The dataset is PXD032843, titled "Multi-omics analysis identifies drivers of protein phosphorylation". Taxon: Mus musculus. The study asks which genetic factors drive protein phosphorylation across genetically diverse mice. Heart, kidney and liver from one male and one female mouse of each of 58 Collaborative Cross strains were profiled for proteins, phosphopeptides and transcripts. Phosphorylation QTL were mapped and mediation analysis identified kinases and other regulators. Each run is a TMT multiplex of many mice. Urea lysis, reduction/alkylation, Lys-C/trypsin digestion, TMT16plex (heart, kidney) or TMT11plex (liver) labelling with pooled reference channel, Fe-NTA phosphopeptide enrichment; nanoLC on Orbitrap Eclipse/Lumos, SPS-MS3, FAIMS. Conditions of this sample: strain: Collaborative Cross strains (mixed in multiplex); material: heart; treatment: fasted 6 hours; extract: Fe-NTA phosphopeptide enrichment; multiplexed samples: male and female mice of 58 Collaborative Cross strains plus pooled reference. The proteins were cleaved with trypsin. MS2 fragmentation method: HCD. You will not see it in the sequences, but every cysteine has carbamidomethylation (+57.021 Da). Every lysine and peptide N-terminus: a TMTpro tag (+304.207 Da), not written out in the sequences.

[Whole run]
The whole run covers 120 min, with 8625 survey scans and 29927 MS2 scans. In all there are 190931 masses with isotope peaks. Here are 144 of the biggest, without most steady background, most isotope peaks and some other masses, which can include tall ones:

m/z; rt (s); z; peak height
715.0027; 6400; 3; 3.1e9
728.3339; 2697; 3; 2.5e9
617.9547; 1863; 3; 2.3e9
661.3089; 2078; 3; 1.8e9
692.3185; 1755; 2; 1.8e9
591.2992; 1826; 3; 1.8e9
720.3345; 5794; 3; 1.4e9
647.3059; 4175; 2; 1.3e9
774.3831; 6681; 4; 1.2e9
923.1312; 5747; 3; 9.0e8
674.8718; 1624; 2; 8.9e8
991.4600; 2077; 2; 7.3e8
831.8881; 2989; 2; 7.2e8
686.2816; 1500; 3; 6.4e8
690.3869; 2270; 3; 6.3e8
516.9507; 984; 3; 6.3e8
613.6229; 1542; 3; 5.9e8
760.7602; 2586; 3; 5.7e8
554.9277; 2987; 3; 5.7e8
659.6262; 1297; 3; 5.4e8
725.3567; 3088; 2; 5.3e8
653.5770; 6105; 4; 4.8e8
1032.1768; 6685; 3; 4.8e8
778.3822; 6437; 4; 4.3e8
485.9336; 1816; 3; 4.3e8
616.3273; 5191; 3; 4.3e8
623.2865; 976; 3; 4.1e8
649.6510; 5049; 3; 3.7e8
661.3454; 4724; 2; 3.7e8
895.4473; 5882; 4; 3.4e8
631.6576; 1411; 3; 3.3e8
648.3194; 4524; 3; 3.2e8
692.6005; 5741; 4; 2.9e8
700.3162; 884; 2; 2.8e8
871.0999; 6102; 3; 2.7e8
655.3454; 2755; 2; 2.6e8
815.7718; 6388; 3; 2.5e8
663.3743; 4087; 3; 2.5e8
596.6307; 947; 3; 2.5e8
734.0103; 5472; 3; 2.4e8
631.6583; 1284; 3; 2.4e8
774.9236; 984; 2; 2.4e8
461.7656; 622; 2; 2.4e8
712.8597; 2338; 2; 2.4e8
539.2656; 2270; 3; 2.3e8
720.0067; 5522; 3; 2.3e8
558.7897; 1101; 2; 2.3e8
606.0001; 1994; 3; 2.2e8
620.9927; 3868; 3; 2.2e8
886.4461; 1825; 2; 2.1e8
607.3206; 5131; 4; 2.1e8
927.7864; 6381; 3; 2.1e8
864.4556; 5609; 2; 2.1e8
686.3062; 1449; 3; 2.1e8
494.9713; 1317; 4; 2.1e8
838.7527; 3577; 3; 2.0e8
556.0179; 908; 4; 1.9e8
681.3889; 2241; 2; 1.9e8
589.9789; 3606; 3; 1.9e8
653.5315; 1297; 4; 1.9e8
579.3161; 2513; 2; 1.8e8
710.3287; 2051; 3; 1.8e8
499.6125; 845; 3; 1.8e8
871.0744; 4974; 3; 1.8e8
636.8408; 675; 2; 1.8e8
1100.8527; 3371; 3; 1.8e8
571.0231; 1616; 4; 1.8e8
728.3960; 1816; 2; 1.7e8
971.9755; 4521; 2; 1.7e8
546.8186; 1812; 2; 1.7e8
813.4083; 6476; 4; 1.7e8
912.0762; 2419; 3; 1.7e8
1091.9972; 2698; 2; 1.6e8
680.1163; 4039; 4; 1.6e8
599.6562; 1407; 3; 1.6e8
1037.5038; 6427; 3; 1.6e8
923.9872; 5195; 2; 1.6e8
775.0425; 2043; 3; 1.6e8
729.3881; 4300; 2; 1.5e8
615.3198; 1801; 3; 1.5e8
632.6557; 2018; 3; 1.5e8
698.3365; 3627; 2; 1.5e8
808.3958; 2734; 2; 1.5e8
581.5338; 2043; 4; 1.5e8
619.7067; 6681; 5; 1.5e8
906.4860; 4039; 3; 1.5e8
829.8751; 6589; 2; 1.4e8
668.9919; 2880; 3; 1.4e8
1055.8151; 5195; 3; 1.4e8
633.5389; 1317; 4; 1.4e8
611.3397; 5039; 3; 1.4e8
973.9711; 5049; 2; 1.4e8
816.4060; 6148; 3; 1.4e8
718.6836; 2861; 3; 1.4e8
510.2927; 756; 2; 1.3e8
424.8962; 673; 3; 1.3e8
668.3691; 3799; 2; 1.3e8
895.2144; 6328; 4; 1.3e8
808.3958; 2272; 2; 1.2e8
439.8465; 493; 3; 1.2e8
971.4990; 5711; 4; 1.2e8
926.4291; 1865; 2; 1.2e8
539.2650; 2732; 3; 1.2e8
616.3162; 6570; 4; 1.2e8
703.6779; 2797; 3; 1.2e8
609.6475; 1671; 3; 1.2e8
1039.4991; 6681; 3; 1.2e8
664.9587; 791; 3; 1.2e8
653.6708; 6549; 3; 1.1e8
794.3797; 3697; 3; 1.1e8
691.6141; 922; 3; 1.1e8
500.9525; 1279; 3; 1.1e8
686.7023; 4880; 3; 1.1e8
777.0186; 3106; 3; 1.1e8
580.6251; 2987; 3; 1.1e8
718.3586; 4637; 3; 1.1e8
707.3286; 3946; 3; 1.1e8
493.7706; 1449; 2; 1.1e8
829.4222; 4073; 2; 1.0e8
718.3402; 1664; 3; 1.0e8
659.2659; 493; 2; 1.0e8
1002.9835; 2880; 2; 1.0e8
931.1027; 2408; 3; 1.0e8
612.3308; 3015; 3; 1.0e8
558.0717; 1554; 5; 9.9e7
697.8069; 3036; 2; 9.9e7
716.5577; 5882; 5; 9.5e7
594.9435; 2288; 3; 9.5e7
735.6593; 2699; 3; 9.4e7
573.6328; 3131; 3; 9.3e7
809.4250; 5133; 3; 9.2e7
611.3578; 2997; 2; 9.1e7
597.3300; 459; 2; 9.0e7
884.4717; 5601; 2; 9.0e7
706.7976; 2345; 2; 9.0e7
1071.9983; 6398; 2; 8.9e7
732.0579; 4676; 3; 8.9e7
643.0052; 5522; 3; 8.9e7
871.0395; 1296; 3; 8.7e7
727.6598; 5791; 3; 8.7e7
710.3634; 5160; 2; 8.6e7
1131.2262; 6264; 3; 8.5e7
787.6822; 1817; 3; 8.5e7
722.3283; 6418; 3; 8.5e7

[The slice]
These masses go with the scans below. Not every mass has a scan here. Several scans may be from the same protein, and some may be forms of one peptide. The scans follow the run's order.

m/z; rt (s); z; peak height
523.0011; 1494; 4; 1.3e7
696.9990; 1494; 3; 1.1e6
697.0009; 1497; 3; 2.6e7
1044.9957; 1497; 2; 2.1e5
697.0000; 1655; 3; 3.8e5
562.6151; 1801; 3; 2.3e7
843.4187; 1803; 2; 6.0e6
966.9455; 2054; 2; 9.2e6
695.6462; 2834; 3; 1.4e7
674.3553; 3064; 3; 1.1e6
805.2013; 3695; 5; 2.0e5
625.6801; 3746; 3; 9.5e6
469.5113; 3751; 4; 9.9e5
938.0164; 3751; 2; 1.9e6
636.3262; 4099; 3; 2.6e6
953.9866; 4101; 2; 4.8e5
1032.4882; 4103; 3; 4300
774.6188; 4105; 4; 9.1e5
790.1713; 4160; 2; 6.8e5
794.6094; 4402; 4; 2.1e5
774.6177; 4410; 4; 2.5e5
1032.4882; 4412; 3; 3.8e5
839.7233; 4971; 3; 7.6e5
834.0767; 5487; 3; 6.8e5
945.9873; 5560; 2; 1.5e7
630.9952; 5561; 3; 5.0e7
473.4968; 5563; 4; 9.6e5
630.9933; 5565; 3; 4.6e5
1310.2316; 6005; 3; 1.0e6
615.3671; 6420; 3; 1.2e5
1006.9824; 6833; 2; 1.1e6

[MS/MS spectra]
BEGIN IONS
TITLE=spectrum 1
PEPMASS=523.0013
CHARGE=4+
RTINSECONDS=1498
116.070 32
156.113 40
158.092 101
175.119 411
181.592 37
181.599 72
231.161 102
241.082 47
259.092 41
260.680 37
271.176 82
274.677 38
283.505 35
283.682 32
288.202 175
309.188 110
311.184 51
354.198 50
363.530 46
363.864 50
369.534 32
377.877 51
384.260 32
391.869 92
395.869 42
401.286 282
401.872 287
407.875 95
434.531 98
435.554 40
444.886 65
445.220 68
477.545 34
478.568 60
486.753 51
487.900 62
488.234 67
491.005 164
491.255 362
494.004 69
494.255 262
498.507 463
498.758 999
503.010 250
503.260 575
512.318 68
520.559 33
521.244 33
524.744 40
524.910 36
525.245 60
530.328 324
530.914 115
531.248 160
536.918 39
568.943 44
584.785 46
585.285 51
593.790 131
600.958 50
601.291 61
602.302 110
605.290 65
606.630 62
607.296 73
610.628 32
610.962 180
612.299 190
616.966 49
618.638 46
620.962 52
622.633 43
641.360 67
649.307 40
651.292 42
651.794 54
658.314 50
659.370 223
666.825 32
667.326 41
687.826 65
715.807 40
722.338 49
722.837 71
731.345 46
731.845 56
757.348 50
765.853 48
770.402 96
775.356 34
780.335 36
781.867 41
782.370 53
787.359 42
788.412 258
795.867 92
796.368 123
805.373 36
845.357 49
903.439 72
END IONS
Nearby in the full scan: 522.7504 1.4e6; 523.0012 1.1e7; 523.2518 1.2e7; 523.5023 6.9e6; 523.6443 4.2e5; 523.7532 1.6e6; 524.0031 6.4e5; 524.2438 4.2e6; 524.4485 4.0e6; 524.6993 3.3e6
Fragment ions:
mz,ion
158.09,y1-NH3
175.12,y1
231.16,b1^2
271.18,y2-NH3
274.68,b2^2
288.20,y2
309.19,b3-H3PO4^2
384.26,y3-NH3
401.29,y3
434.53,b8^3
477.55,b9^3
498.51,precursor-H3PO4^4
498.76,precursor-H3PO4^4+i
512.32,y4-H2O
520.56,b10^3
530.33,y4
602.30,b8-H3PO4^2
641.36,y5-H2O
651.29,b8^2
651.79,b8^2+i
659.37,y5
666.83,b9-H3PO4^2
667.33,b9-H3PO4^2+i
687.83,y11^2
715.81,b9^2
722.34,y12-H3PO4^2
722.84,y12-H3PO4^2+i
731.35,b10-H3PO4^2
731.85,b10-H3PO4^2+i
765.85,y13-H3PO4^2
770.40,y6-H2O
780.34,b10^2
788.41,y6
795.87,b11-H3PO4^2
796.37,b11-H3PO4^2+i
903.44,y7
Proposed peptide: RSS(ph)GREEDEEELLR (highly likely, 95%)
Source protein: Actin-binding LIM protein 1 (Ablim1, Q8K4G5)

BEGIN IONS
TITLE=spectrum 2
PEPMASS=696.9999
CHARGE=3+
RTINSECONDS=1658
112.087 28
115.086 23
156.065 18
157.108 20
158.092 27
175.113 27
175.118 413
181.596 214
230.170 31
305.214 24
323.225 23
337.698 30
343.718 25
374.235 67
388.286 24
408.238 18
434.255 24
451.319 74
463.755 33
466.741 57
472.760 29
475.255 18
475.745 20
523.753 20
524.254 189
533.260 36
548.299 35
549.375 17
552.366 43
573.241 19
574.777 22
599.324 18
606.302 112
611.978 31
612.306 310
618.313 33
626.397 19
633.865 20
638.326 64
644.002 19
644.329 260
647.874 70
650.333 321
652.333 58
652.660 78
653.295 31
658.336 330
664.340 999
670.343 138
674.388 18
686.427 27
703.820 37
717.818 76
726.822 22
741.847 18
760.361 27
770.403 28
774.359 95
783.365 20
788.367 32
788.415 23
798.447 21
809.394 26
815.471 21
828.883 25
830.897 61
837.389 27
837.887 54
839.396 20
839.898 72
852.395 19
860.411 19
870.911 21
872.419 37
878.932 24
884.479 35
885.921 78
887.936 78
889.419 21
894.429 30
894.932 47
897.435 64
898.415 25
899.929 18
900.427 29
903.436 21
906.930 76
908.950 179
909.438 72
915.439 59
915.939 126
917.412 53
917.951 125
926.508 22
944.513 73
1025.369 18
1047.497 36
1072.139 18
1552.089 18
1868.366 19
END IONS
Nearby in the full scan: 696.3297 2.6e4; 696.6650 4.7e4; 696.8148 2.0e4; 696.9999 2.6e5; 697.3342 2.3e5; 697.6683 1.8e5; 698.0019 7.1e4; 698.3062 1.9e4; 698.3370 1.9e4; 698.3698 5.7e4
Fragment ions:
mz,ion
112.09,imm(R-NH3)
157.11,y1-H2O
158.09,y1-NH3
175.12,y1
305.21,whole tag
337.70,b4-H3PO4^2
343.72,y5^2
408.24,y6^2
463.76,y7-H2O^2
466.74,b6-H3PO4^2
472.76,y7^2
524.25,b7-H3PO4^2
573.24,b7^2
653.30,b9-H3PO4^2
664.34,precursor-H3PO4^3
674.39,b4-H3PO4
686.43,y5
717.82,b10-H3PO4^2
774.36,b11-H3PO4^2
798.45,y6-NH3
809.39,y13^2
815.47,y6
830.90,b12-H3PO4^2
908.95,b13-H3PO4^2
926.51,y7-H2O
944.51,y7
1047.50,b7-H3PO4
Proposed peptide: S(ph)SGREEDEEELLRR (almost certain, 98%)
Source protein: Actin-binding LIM protein 1 (Ablim1, Q8K4G5)

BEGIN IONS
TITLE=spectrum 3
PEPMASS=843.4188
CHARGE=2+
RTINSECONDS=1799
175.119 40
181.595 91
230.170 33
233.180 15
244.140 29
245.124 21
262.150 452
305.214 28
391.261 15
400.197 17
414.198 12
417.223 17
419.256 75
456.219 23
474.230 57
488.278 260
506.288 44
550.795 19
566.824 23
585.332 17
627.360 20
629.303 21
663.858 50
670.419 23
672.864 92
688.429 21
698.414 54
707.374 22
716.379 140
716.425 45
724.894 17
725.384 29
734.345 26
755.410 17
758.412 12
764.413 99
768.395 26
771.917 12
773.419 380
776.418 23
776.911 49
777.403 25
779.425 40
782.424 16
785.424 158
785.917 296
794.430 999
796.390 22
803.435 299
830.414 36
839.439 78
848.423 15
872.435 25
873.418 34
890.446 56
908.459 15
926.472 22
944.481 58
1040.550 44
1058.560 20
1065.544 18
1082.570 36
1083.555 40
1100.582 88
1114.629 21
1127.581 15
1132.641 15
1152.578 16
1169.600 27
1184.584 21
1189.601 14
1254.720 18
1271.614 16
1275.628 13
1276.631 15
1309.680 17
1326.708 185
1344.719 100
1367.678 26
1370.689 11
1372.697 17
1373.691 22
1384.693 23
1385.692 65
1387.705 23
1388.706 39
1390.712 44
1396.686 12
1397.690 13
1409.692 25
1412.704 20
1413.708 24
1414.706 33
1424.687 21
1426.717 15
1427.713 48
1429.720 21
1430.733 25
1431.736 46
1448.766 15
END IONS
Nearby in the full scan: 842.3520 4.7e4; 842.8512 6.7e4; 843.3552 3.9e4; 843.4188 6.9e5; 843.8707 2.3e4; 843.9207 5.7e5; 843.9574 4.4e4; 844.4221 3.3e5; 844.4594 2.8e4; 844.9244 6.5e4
Fragment ions:
mz,ion
175.12,y1
244.14,y2-H2O
245.12,y2-NH3
262.15,y2
305.21,whole tag
391.26,a1
417.22,int PYR
419.26,b1
456.22,y4-H2O
474.23,y4
488.28,b2-H3PO4
550.80,y9^2
585.33,b3-H3PO4
627.36,int PLPYR
629.30,int PYRPD
663.86,b9-H3PO4^2
698.41,b4-H3PO4
707.37,b10-H3PO4^2
768.40,a4
794.43,precursor-H3PO4^2
796.39,b4
872.44,y7-H2O
873.42,y7-NH3
890.45,y7
1082.57,y9-H2O
1083.56,y9-NH3
1100.58,y9
1114.63,b7-H3PO4
1169.60,y10-H3PO4
1326.71,b9-H3PO4
1396.69,a9
1397.69,a9+i
1424.69,b9
Proposed peptide: NS(ph)PLPYRPDSR (almost certain, 99%)
Source protein: Actin-binding LIM protein 1 (Ablim1, Q8K4G5)

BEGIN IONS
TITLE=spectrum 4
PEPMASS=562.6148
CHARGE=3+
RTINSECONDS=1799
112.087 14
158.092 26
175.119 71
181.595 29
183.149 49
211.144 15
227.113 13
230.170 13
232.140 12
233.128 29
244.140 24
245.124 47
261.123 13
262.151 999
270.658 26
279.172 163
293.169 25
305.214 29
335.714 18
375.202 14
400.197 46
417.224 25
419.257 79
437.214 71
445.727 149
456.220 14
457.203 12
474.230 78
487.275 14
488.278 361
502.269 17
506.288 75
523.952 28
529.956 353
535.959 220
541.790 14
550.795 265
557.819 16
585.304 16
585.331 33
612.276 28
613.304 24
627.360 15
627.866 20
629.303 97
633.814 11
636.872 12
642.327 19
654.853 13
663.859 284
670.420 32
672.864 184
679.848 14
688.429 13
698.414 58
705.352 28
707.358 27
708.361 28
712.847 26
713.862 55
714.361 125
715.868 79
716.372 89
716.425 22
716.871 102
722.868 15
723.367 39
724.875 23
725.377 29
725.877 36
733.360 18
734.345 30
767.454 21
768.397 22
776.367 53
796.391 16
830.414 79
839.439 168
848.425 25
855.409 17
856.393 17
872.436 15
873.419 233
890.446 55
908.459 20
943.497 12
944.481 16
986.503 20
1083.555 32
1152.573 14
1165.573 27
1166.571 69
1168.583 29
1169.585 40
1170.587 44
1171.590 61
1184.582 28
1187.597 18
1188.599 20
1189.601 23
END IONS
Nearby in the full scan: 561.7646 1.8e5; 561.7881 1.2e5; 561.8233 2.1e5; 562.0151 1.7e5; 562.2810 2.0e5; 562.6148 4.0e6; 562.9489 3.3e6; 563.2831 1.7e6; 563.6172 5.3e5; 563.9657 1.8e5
Same neutral mass as scan 3, in a different charge state and at about the same time. Shared peaks include that scan's b1, b4, y1, y2, y4, y7 and y9^2.
Fragment ions:
mz,ion
112.09,imm(R-NH3)
158.09,y1-NH3
175.12,y1
183.15,int PL-CO
211.14,int PL
233.13,int PY-CO
244.14,y2-H2O
245.12,y2-NH3
261.12,int PY
262.15,y2
305.21,whole tag
417.22,int PYR
419.26,b1
437.21,y7-NH3^2
445.73,y7^2
456.22,y4-H2O
457.20,y4-NH3
474.23,y4
488.28,b2-H3PO4
502.27,y8^2
529.96,precursor-H3PO4^3
541.79,y9-H2O^2
550.80,y9^2
557.82,b7-H3PO4^2
585.30,y10-H3PO4^2
585.33,b3-H3PO4
613.30,y5-NH3
627.36,int PLPYR
629.30,int PYRPD
663.86,b9-H3PO4^2
698.41,b4-H3PO4
712.85,b9^2
768.40,a4
776.37,y6-NH3
796.39,b4
872.44,y7-H2O
873.42,y7-NH3
890.45,y7
986.50,y8-NH3
1083.56,y9-NH3
Proposed peptide: NS(ph)PLPYRPDSR (almost certain, 99%)
Source protein: Actin-binding LIM protein 1 (Ablim1, Q8K4G5)

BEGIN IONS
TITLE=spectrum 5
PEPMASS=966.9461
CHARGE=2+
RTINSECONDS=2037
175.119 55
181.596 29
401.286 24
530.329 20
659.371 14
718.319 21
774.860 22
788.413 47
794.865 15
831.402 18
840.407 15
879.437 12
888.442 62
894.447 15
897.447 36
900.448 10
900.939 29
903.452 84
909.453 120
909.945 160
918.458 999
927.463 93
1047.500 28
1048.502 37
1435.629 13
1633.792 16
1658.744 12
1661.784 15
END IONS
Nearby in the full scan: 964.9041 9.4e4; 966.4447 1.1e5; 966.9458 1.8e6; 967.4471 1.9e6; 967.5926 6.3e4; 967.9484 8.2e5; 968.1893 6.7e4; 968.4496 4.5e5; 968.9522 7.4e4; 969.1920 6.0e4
Against scan 1, the neutral mass is about 156.10 Da lighter. Recurring here: scan 1's y1, y3, y4, y5 and y6.
Fragment ions:
mz,ion
175.12,y1
401.29,y3
530.33,y4
659.37,y5
788.41,y6
1047.50,b7-H3PO4
1048.50,b7-H3PO4+i
Proposed peptide: S(ph)SGREEDEEELLR (about even, 55%) or SS(ph)GREEDEEELLR (less likely, 35%)
Source protein: Actin-binding LIM protein 1 (Ablim1, Q8K4G5)

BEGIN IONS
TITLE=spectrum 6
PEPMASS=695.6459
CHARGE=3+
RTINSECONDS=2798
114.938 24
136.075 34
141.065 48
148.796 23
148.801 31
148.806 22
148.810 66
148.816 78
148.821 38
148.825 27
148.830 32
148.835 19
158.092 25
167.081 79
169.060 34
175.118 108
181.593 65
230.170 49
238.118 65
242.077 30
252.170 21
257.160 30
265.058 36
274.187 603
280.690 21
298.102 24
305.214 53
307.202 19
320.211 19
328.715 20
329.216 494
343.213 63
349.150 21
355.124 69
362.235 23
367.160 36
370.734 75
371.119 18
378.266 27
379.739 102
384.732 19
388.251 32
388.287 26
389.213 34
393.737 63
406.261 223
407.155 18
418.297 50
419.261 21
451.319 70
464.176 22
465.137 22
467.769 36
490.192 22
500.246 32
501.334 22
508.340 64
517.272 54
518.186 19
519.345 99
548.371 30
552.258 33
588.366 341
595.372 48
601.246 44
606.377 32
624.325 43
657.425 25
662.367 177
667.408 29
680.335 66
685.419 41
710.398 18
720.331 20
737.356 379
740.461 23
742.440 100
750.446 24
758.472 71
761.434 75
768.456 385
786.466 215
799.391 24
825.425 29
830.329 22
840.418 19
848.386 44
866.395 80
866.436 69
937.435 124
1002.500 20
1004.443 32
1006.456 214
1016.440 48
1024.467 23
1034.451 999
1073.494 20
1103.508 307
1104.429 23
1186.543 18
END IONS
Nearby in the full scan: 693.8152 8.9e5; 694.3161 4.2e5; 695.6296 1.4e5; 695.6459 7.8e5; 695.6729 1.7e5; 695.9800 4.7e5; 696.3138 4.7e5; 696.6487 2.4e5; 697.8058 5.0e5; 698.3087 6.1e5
Fragment ions:
mz,ion
136.08,imm(Y)
158.09,y1-NH3
175.12,y1
257.16,y2-NH3
265.06,int S(ph)P
274.19,y2
305.21,whole tag
349.15,int GYQ
378.27,a1
389.21,y3
406.26,b1
407.16,int YQD
464.18,int GYQD
465.14,int PS(ph)AE
500.25,y4-NH3
501.33,b2-H2O
517.27,y4
519.35,b2
552.26,y10-H3PO4^2
588.37,b3-H3PO4
601.25,y10^2
680.34,y5
685.42,b4-H3PO4
720.33,y6-NH3
737.36,y6
786.47,b5-H3PO4
848.39,y7-H2O
866.40,y7
866.44,b5-H2O
937.44,y8
1006.46,y9-H3PO4
1103.51,y10-H3PO4
1104.43,y9
Proposed peptide: TLS(ph)PTPS(ph)AEGYQDVR (highly likely, 95%)
Source protein: Actin-binding LIM protein 1 (Ablim1, Q8K4G5)

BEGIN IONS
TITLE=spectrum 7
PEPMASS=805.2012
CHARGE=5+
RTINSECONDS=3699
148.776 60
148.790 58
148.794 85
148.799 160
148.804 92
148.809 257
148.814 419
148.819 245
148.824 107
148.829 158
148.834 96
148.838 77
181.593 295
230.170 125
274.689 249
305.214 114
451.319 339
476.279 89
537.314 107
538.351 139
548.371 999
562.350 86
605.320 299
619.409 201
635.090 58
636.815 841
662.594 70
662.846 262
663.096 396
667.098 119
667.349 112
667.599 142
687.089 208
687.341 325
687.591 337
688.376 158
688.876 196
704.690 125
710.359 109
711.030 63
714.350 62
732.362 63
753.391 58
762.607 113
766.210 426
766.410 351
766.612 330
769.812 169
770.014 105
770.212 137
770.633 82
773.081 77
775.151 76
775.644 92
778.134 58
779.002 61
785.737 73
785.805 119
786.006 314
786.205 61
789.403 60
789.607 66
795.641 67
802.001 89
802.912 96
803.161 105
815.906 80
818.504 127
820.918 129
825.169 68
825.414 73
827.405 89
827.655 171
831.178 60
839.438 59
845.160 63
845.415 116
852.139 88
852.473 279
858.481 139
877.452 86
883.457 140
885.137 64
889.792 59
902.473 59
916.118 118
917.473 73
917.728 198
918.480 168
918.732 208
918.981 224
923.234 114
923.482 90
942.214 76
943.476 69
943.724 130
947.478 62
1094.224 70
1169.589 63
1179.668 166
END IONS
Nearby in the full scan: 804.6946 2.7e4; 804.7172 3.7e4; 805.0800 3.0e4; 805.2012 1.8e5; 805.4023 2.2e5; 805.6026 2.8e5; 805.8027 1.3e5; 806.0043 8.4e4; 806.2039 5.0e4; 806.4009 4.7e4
Fragment ions:
mz,ion
274.69,y2^2
305.21,whole tag
451.32,y1
476.28,b2
548.37,y2
605.32,b3
619.41,y3
636.82,b10-H3PO4^2
789.40,b5
818.50,y5
1179.67,y8
Proposed peptide: GNEPSSGRNS(ph)PLPYRPDSRPLT(ph)PTYAQAPK (less likely, 35%) or GNEPSSGRNS(ph)PLPYRPDS(ph)RPLTPTYAQAPK (less likely, 25%) or GNEPSSGRNS(ph)PLPY(ph)RPDSRPLTPTYAQAPK (less likely, 5%) or GNEPSS(ph)GRNSPLPYRPDSRPLT(ph)PTYAQAPK (less likely, 5%)
Source protein: Actin-binding LIM protein 1 (Ablim1, Q8K4G5), if the peptide is right

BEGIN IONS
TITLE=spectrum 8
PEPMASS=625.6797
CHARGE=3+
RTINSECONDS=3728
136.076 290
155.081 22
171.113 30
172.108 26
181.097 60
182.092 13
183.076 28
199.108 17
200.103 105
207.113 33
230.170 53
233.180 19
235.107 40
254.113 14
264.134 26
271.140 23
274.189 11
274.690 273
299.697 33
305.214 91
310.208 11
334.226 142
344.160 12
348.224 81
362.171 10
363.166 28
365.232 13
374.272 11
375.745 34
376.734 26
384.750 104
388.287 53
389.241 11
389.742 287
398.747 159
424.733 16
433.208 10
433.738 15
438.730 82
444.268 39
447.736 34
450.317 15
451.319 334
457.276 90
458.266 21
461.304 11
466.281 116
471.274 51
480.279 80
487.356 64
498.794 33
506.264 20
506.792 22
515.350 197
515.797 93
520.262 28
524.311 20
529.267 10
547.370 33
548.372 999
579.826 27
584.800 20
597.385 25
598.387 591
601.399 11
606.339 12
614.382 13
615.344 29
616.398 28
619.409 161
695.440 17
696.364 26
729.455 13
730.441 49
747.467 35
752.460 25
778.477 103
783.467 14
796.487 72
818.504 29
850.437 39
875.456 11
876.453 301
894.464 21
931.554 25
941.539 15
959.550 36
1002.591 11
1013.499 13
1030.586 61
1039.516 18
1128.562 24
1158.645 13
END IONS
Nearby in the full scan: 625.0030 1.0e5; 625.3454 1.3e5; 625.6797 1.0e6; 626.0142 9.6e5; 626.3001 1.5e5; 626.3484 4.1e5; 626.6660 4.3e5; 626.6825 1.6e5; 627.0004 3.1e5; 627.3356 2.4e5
Fragment ions:
mz,ion
136.08,imm(Y)
171.11,int PT-CO
172.11,int AQ-CO
181.10,int PT-H2O
199.11,int PT
200.10,int AQ
207.11,int YA-CO
235.11,int YA
271.14,int AQA
274.69,y2^2
305.21,whole tag
310.21,y3^2
344.16,int PTY-H2O
362.17,int PTY
363.17,int YAQ
374.27,a1
433.21,int PTYA
451.32,y1
487.36,a2
515.35,b2
548.37,y2
598.39,b3-H3PO4
601.40,y3-H2O
619.41,y3
695.44,b4-H3PO4
696.36,b3
729.46,y4-H2O
730.44,y4-NH3
747.47,y4
796.49,b5-H3PO4
818.50,y5
876.45,b5-H2O
894.46,b5
959.55,b6-H3PO4
1030.59,b7-H3PO4
1039.52,b6-H2O
1128.56,b7
1158.65,b8-H3PO4
Proposed peptide: PLT(ph)PTYAQAPK (almost certain, 99%)
Source protein: Actin-binding LIM protein 1 (Ablim1, Q8K4G5)

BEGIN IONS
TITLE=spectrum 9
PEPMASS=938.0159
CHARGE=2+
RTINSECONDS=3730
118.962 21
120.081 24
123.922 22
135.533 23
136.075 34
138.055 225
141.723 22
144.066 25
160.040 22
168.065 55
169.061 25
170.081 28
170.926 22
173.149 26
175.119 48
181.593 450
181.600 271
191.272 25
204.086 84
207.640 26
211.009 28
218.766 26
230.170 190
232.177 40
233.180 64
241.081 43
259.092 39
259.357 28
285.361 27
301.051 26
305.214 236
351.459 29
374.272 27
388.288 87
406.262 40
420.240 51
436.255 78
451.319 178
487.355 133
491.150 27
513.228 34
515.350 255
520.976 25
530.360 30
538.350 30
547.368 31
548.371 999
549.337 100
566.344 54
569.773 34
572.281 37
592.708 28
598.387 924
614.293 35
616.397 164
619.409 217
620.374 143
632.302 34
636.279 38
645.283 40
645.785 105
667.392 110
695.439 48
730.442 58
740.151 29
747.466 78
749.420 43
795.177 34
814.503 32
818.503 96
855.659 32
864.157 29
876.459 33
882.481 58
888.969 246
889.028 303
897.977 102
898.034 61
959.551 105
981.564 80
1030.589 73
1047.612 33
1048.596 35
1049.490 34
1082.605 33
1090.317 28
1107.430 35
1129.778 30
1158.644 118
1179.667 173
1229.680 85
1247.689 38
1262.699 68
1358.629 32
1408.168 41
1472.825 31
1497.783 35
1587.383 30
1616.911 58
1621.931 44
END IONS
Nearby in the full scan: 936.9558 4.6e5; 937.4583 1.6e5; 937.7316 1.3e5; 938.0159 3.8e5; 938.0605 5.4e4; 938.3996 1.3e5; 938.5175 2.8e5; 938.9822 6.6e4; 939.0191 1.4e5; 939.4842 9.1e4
Same neutral mass as scan 8, at another charge and at about the same time. Recurring here: scan 8's b2, y1, y2, y3, y4 and y5.
Fragment ions:
mz,ion
136.08,imm(Y)
305.21,whole tag
374.27,a1
451.32,y1
487.36,a2
515.35,b2
530.36,y2-H2O
548.37,y2
598.39,b3-H3PO4
619.41,y3
632.30,int PTYAQA
695.44,b4-H3PO4
730.44,y4-NH3
747.47,y4
818.50,y5
876.46,b5-H2O
889.03,precursor-H3PO4^2
959.55,b6-H3PO4
981.56,y6
1030.59,b7-H3PO4
1082.61,y7
1158.64,b8-H3PO4
1179.67,y8
1229.68,b9-H3PO4
1262.70,y9-H3PO4
Proposed peptide: PLT(ph)PTYAQAPK (almost certain, 99%)
Source protein: Actin-binding LIM protein 1 (Ablim1, Q8K4G5)

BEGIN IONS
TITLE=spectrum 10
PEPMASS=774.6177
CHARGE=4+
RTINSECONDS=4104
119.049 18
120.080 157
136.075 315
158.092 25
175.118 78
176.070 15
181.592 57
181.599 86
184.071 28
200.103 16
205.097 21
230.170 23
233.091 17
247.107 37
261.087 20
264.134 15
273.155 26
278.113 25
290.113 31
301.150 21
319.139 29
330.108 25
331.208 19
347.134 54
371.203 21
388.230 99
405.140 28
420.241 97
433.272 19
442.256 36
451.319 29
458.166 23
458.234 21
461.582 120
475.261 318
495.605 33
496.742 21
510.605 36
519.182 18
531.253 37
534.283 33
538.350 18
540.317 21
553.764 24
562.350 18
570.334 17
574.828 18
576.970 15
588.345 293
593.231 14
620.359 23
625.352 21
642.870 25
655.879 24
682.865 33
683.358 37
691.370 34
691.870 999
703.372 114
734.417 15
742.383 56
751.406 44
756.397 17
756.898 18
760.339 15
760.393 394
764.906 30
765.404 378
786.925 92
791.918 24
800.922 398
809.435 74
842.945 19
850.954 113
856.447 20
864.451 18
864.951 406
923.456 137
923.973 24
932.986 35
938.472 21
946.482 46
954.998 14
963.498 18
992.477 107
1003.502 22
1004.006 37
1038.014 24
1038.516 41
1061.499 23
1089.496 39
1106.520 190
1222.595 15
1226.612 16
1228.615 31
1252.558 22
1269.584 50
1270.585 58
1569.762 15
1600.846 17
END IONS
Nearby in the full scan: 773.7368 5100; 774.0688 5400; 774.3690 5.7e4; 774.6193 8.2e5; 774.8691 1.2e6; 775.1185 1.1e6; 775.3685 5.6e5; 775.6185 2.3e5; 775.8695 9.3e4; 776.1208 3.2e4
Fragment ions:
mz,ion
120.08,imm(F)
136.08,imm(Y)
158.09,y1-NH3
175.12,y1
200.10,int AQ
278.11,int YN
301.15,int SGGV
331.21,y3
371.20,y4-NH3
388.23,y4
420.24,b1
442.26,b5^2
458.23,y5-NH3
461.58,b10^3
475.26,y5
496.74,y10-H3PO4^2
510.61,b11^3
534.28,b12^3
540.32,b7^2
553.76,y11-H3PO4^2
562.35,a3
570.33,y6-H2O
574.83,b8-H2O^2
576.97,b13^3
588.35,y6
625.35,b9-H2O^2
682.87,b10-H2O^2
683.36,b10-NH3^2
691.87,b10^2
703.37,y7
742.38,y8-H2O
756.40,b11-H2O^2
756.90,b11-NH3^2
760.39,y8
765.40,b11^2
791.92,b12-H2O^2
800.92,b12^2
864.95,b13^2
923.46,y9
946.48,b14^2
992.48,y10-H3PO4
1003.50,b15^2
1004.01,b15^2+i
1038.01,b16-H3PO4^2
1038.52,b16-H3PO4^2+i
1106.52,y11-H3PO4
1269.58,y12-H3PO4
1270.59,y12-H3PO4+i
1600.85,b12
Proposed peptide: N(deam)GLHRPVSTDFAQYNS(ph)YGDISGGVR (highly likely, 90%)
Source protein: Actin-binding LIM protein 1 (Ablim1, Q8K4G5)

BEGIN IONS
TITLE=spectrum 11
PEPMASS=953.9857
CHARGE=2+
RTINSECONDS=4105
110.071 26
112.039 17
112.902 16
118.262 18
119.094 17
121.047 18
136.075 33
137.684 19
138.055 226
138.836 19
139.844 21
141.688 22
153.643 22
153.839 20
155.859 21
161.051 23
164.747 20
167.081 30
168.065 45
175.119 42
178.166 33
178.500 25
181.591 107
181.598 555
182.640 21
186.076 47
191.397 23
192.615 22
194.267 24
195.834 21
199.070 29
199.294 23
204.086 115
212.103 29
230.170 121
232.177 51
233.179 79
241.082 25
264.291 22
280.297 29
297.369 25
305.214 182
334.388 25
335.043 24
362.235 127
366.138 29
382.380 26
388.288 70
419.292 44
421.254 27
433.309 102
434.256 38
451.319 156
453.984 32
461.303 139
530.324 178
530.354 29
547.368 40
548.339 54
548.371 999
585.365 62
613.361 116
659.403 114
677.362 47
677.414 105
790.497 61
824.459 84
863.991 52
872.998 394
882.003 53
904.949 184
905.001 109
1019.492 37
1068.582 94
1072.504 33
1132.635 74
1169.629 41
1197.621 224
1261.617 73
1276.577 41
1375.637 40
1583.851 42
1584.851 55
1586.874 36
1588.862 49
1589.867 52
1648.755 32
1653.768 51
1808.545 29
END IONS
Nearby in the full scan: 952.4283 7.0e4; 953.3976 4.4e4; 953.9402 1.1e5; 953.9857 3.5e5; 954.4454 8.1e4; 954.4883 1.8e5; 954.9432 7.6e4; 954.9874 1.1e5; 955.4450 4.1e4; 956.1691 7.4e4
Fragment ions:
mz,ion
305.21,whole tag
362.24,b1
433.31,a2
451.32,y1
461.30,b2
530.32,b3-H3PO4
548.37,y2
659.40,y3-H2O
677.36,b4-H3PO4
677.41,y3
790.50,y4
905.00,precursor-H3PO4^2
1019.49,b7-H3PO4
1132.64,y7
1261.62,b9-H3PO4
Proposed peptide: GVS(ph)M(ox)PNMLEPK (almost certain, 99%)
Source protein: Actin-binding LIM protein 1 (Ablim1, Q8K4G5)

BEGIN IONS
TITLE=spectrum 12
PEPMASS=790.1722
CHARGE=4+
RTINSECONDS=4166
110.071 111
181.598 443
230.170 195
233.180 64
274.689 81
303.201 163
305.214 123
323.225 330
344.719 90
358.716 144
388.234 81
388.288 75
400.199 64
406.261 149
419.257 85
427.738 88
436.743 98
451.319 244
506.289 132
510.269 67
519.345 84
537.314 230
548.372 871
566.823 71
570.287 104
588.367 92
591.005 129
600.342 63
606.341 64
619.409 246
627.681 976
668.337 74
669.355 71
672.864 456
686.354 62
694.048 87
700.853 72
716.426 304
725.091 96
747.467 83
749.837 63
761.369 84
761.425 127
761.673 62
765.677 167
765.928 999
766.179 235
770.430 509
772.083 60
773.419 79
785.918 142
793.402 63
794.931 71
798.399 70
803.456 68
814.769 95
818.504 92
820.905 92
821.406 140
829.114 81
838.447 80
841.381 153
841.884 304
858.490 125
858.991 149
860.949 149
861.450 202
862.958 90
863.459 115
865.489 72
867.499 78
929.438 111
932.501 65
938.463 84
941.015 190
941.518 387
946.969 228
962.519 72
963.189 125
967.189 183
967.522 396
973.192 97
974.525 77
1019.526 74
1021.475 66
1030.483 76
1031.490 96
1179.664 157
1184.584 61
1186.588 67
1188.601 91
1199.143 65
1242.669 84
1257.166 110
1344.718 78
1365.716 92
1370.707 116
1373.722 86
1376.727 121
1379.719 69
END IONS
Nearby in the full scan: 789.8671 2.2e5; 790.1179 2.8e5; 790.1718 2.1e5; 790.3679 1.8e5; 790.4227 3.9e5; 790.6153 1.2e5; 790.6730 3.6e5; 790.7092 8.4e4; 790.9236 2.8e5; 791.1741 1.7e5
Relative to scan 8, this peptide measures about 1282.64 Da heavier. Shared peaks include that scan's y1, y2, y2^2, y3, y4 and y5.
Fragment ions:
mz,ion
274.69,y2^2
305.21,whole tag
419.26,b1
451.32,y1
506.29,b2
548.37,y2
566.82,b7^2
606.34,b8-H2O^2
619.41,y3
672.86,b9^2
716.43,b4
747.47,y4
765.68,precursor-H3PO4^4
785.92,y11^2
818.50,y5
858.49,y13-H3PO4^2
858.99,y13-H3PO4^2+i
941.02,b14-H3PO4^2
941.52,b14-H3PO4^2+i
1179.66,y8
1344.72,b9
Proposed peptide: NSPLPYRPDSRPLT(ph)PTYAQAPK (more likely than not, 75%) or NSPLPYRPDS(ph)RPLTPTYAQAPK (less likely, 20%)
Source protein: Actin-binding LIM protein 1 (Ablim1, Q8K4G5)

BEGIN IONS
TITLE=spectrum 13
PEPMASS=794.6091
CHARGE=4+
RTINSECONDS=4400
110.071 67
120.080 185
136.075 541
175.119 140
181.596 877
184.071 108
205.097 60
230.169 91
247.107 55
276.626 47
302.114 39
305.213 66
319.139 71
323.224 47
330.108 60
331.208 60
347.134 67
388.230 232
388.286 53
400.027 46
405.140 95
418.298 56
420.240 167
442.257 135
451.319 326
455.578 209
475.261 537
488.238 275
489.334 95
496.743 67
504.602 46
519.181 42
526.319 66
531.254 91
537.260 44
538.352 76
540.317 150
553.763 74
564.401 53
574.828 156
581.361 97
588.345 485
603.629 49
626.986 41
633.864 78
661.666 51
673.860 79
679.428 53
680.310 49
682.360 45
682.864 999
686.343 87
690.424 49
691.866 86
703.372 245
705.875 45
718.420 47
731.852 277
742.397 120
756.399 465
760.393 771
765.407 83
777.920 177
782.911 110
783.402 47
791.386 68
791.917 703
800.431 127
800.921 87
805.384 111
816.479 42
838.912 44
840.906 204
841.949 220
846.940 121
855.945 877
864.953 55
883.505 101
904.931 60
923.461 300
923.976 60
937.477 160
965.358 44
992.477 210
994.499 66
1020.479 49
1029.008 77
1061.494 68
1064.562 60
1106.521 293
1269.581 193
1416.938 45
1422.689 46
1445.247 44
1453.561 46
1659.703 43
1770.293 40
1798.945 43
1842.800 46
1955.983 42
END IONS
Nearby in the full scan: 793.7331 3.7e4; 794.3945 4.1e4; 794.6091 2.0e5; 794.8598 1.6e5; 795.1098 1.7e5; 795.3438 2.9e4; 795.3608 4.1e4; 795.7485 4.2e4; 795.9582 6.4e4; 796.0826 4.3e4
Relative to scan 10, the neutral mass is about 79.97 Da heavier. Recurring here: that scan's y1, y3, y4, y5, y6, y7, y8 and y9.
Fragment ions:
mz,ion
110.07,imm(H)
120.08,imm(F)
136.08,imm(Y)
175.12,y1
305.21,whole tag
331.21,y3
388.23,y4
420.24,b1
442.26,b5^2
475.26,y5
496.74,y10-H3PO4^2
540.32,b7^2
553.76,y11-H3PO4^2
574.83,b8-H2O^2
588.35,y6
682.86,b10-H2O^2
686.34,y7-NH3
691.87,b10^2
703.37,y7
756.40,b11-H2O^2
760.39,y8
765.41,b11^2
791.92,b12-H2O^2
800.92,b12^2
855.95,b13-H2O^2
864.95,b13^2
883.51,b5
923.46,y9
992.48,y10-H3PO4
1106.52,y11-H3PO4
Proposed peptide: N(deam)GLHRPVSTDFAQY(ph)NS(ph)YGDISGGVR (highly likely, 90%)
Source protein: Actin-binding LIM protein 1 (Ablim1, Q8K4G5)

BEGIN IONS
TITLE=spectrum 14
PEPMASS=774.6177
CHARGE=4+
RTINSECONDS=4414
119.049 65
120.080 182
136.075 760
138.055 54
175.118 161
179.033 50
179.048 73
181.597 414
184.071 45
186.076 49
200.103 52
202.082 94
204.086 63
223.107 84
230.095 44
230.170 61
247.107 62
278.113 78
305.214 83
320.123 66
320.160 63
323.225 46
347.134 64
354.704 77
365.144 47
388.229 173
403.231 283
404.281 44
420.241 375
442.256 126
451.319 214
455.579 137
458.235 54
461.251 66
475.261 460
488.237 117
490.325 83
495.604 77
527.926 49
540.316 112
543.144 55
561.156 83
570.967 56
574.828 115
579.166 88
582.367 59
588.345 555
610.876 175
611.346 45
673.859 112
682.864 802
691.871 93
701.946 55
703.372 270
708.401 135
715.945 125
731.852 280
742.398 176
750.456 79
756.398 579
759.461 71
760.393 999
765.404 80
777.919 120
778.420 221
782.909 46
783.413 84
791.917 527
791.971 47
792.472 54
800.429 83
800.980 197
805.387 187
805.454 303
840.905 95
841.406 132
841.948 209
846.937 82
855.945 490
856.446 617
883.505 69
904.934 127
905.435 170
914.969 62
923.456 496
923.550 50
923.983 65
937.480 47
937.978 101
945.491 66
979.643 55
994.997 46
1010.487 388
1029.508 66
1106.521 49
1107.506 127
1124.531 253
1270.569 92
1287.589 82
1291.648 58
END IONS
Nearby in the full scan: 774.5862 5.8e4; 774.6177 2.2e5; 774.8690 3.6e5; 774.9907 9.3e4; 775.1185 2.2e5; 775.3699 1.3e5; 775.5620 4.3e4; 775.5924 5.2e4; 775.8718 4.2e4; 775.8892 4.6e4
The same precursor as scan 10, but 5 min later. A modification may sit on another residue here, which would move the fragments between the two sites. Recurring here: that scan's b7^2, y1, y4, y5, y6, y7, y8 and y9.
Fragment ions:
mz,ion
120.08,imm(F)
136.08,imm(Y)
175.12,y1
184.07,int NS-H2O
200.10,int AQ
202.08,int NS
278.11,int YN
305.21,whole tag
347.13,int YNS-H2O
365.14,int YNS
388.23,y4
420.24,b1
442.26,b5^2
458.24,y5-NH3
475.26,y5
488.24,b10^3
540.32,b7^2
574.83,b8-H3PO4^2
588.35,y6
682.86,b10-H3PO4^2
703.37,y7
731.85,b10^2
756.40,b11-H3PO4^2
760.39,y8
791.92,b12-H3PO4^2
805.39,b11^2
840.91,b12^2
841.41,b12^2+i
855.95,b13-H3PO4^2
856.45,b13-H3PO4^2+i
883.51,b5
904.93,b13^2
905.44,b13^2+i
923.46,y9
937.48,b14-H3PO4^2
937.98,b14-H3PO4^2+i
1010.49,y10
1106.52,y11-H2O
1107.51,y11-NH3
1124.53,y11
1270.57,y12-NH3
1287.59,y12
Proposed peptide: N(deam)GLHRPVS(ph)TDFAQYNSYGDISGGVR (highly likely, 90%)
Source protein: Actin-binding LIM protein 1 (Ablim1, Q8K4G5)

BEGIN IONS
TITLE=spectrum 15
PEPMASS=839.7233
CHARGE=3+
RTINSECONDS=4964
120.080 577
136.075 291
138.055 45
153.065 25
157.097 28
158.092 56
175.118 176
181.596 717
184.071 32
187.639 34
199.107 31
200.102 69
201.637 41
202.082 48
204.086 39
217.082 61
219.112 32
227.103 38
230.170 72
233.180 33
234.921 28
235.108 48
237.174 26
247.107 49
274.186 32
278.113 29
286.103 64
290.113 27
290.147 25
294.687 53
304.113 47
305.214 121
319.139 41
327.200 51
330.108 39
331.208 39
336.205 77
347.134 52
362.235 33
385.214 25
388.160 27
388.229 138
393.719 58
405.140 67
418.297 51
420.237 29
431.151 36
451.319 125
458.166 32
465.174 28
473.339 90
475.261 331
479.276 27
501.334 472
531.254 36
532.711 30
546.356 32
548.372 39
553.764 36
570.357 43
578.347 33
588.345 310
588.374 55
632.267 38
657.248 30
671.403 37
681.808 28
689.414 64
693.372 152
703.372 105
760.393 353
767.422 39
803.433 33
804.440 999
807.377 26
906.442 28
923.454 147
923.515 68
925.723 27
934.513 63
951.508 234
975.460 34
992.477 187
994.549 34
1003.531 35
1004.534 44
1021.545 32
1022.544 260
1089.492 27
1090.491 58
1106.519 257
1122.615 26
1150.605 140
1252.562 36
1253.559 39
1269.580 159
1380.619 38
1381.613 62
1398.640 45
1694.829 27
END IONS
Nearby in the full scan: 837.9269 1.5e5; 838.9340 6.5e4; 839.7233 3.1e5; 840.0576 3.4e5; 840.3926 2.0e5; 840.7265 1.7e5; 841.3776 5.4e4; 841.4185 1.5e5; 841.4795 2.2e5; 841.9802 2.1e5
Against scan 10, this peptide measures about 578.29 Da lighter. Recurring here: that scan's y1, y3, y4, y5, y6, y7, y8 and y9. Moved by the same mass: that scan's b12 to 1022.54 (b7 here).
Fragment ions:
mz,ion
120.08,imm(F)
136.08,imm(Y)
157.10,int GV
158.09,y1-NH3
175.12,y1
184.07,int SGG-H2O
200.10,int AQ
202.08,int SGG
217.08,int TD
219.11,int FA
274.19,y2
278.11,int YN
286.10,int STD-H2O
304.11,int STD
305.21,whole tag
331.21,y3
388.23,y4
473.34,a2
475.26,y5
501.33,b2
553.76,y11-H3PO4^2
570.36,b3-H2O
588.35,y6
671.40,b4-H2O
689.41,b4
703.37,y7
760.39,y8
804.44,b5
923.45,y9
923.52,a6
951.51,b6
992.48,y10-H3PO4
994.55,a7
1004.53,b7-H2O
1022.54,b7
1106.52,y11-H3PO4
1122.62,a8
1150.61,b8
1269.58,y12-H3PO4
Proposed peptide: PVSTDFAQYNS(ph)YGDISGGVR (almost certain, 99%)
Source protein: Actin-binding LIM protein 1 (Ablim1, Q8K4G5)

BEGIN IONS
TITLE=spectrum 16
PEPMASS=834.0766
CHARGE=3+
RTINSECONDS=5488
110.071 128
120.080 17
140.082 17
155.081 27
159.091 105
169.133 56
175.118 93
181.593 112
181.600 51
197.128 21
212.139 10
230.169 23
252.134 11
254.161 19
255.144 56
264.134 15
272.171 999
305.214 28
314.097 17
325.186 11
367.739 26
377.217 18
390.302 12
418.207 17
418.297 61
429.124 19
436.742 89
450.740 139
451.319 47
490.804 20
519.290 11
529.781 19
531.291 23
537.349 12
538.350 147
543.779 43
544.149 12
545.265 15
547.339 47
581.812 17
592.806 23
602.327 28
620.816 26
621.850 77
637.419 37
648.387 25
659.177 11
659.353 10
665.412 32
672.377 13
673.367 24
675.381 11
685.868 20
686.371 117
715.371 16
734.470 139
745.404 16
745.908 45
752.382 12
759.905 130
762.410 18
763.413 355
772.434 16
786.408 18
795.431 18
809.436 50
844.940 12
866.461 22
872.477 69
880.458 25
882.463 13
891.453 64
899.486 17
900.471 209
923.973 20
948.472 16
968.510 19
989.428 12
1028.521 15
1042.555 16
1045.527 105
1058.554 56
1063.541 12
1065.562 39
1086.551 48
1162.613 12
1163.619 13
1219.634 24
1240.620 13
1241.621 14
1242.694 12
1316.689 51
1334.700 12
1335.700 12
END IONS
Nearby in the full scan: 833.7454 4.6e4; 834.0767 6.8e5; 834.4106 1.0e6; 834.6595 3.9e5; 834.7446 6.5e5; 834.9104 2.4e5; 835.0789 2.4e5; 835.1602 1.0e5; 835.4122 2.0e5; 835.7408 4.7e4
Fragment ions:
mz,ion
110.07,imm(H)
155.08,int PG
159.09,imm(W)
175.12,y1
252.13,int PGP
254.16,y2-H2O
255.14,y2-NH3
264.13,y5-H2O^2
272.17,y2
305.21,whole tag
390.30,a1
418.30,b1
450.74,b5^2
543.78,b6^2
545.27,y5
547.34,b2
581.81,y12-H3PO4^2
620.82,b8^2
648.39,b3
715.37,y7
745.40,b4-H2O
752.38,b11-H3PO4^2
763.41,b4
786.41,y8
872.48,a5
882.46,b5-H2O
899.49,y9
900.47,b5
968.51,y10-H3PO4
1058.55,a6
1065.56,y11-H3PO4
1086.55,b6
1162.61,y12-H3PO4
1163.62,y12-H3PO4+i
1219.63,y13-H3PO4
1240.62,b8
1241.62,b8+i
1316.69,y14-H3PO4
Proposed peptide: IETDHWPGPPS(ph)LAAVGTDPR (almost certain, 99%)
Source protein: Actin-binding LIM protein 1 (Ablim1, Q8K4G5)

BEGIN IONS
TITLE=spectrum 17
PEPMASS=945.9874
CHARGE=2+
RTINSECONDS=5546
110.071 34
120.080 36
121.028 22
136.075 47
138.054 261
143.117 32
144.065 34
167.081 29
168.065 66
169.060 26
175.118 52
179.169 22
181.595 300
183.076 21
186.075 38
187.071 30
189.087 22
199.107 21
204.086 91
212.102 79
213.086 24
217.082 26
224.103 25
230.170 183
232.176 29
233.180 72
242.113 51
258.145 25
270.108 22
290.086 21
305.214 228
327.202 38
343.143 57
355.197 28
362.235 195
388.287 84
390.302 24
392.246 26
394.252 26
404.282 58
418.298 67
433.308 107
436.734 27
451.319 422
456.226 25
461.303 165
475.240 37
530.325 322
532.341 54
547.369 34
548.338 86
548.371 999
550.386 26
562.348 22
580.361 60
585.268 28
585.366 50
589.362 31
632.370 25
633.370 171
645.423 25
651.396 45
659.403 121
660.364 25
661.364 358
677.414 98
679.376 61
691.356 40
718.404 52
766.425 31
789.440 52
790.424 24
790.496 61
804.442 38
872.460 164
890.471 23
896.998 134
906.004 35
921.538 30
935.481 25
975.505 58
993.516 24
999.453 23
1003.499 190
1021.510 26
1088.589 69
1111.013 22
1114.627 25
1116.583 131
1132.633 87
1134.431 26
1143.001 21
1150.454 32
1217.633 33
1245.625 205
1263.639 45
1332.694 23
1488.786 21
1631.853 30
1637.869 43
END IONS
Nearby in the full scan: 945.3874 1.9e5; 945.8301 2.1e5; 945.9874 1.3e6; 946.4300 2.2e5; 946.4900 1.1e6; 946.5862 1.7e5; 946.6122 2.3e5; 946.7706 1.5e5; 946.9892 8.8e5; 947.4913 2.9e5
Against scan 11, the neutral mass is about 16.00 Da lighter. The peaks in common include that scan's b1, b2, y1, y2, y3, y4 and y7.
Fragment ions:
mz,ion
212.10,int PN
305.21,whole tag
343.14,int MPN
362.24,b1
433.31,a2
451.32,y1
456.23,int PNML
461.30,b2
530.33,b3-H3PO4
548.37,y2
585.27,int PNMLE
659.40,y3-H2O
661.36,b4-H3PO4
677.41,y3
790.50,y4
872.46,b6-H3PO4
897.00,precursor-H3PO4^2
921.54,y5
1003.50,b7-H3PO4
1114.63,y7-H2O
1116.58,b8-H3PO4
1132.63,y7
1245.63,b9-H3PO4
1332.69,y9-H3PO4
Proposed peptide: GVS(ph)MPNMLEPK (almost certain, 99%)
Source protein: Actin-binding LIM protein 1 (Ablim1, Q8K4G5)

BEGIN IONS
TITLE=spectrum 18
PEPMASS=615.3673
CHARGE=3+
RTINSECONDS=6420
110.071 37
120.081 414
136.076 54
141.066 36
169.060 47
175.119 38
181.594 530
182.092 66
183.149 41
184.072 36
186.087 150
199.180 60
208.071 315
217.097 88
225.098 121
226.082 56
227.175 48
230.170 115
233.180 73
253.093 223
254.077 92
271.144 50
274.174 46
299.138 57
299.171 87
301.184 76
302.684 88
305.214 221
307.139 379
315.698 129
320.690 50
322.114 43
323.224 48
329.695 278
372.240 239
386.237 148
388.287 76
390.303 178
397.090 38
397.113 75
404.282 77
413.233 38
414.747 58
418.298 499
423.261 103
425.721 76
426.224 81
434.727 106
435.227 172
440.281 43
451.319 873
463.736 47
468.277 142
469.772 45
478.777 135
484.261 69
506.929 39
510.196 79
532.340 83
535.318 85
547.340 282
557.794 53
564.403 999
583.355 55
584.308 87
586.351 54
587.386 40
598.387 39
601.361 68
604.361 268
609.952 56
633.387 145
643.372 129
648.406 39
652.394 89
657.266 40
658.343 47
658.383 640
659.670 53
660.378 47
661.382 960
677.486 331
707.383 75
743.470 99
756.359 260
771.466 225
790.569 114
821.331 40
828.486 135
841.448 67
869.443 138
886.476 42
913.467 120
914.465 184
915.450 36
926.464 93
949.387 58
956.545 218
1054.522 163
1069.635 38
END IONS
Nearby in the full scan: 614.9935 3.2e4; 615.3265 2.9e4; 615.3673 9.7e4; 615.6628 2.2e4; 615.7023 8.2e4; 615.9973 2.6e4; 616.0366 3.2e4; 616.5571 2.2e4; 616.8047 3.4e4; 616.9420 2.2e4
Fragment ions:
mz,ion
299.17,int LGQ
305.21,whole tag
390.30,a1
418.30,b1
451.32,y1
532.34,b2
564.40,y2
601.36,b3-H3PO4
658.38,b4-H3PO4
677.49,y3
756.36,b4
771.47,b5-H3PO4
790.57,y4
828.49,b6-H3PO4
841.45,a5
869.44,b5
926.46,b6
956.55,b7-H3PO4
1054.52,b7
1069.64,b8-H3PO4
Proposed peptide: LNS(ph)GLGQLILK (almost certain, 99%)
Source protein: Actin-binding LIM protein 1 (Ablim1, Q8K4G5)

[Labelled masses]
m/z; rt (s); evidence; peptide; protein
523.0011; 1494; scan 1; RSS(ph)GREEDEEELLR; Ablim1
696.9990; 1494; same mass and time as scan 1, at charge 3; RSS(ph)GREEDEEELLR; Ablim1
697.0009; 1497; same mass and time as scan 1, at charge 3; RSS(ph)GREEDEEELLR; Ablim1
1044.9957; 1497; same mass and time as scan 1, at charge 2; RSS(ph)GREEDEEELLR; Ablim1
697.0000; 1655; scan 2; S(ph)SGREEDEEELLRR; Ablim1
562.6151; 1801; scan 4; NS(ph)PLPYRPDSR; Ablim1
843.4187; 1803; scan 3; NS(ph)PLPYRPDSR; Ablim1
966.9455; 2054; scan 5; S(ph)SGREEDEEELLR (site uncertain); Ablim1
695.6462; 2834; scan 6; TLS(ph)PTPS(ph)AEGYQDVR; Ablim1
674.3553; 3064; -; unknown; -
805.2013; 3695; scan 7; GNEPSSGRNS(ph)PLPYRPDSRPLT(ph)PTYAQAPK (only a guess); Ablim1, if the peptide is right
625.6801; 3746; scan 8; PLT(ph)PTYAQAPK; Ablim1
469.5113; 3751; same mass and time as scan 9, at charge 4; PLT(ph)PTYAQAPK; Ablim1
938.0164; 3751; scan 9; PLT(ph)PTYAQAPK; Ablim1
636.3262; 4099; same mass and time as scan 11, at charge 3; GVS(ph)M(ox)PNMLEPK; Ablim1
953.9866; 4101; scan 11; GVS(ph)M(ox)PNMLEPK; Ablim1
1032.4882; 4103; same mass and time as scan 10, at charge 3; N(deam)GLHRPVSTDFAQYNS(ph)YGDISGGVR; Ablim1
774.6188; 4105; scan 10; N(deam)GLHRPVSTDFAQYNS(ph)YGDISGGVR; Ablim1
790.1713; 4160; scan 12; NSPLPYRPDSRPLT(ph)PTYAQAPK (site uncertain); Ablim1
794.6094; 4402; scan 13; N(deam)GLHRPVSTDFAQY(ph)NS(ph)YGDISGGVR; Ablim1
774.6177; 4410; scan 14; N(deam)GLHRPVS(ph)TDFAQYNSYGDISGGVR; Ablim1
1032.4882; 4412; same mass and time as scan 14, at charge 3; N(deam)GLHRPVS(ph)TDFAQYNSYGDISGGVR; Ablim1
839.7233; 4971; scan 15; PVSTDFAQYNS(ph)YGDISGGVR; Ablim1
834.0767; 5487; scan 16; IETDHWPGPPS(ph)LAAVGTDPR; Ablim1
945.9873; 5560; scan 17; GVS(ph)MPNMLEPK; Ablim1
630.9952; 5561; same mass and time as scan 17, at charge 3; GVS(ph)MPNMLEPK; Ablim1
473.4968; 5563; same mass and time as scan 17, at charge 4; GVS(ph)MPNMLEPK; Ablim1
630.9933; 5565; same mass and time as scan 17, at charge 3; GVS(ph)MPNMLEPK; Ablim1
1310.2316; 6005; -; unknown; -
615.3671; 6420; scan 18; LNS(ph)GLGQLILK; Ablim1
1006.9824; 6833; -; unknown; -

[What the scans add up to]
- Scans 1, 2, 3, 4, 5, 6, 8, 9, 10, 11, 12, 13, 14, 15, 16, 17 and 18: 12 peptides of Actin-binding LIM protein 1 (Ablim1, Q8K4G5). These scans cover residues 473-487, 573-594, 648-667, 669-683, 694-704, 745-769 and 787-797 of its 861 residues. Scan 7 may belong here too.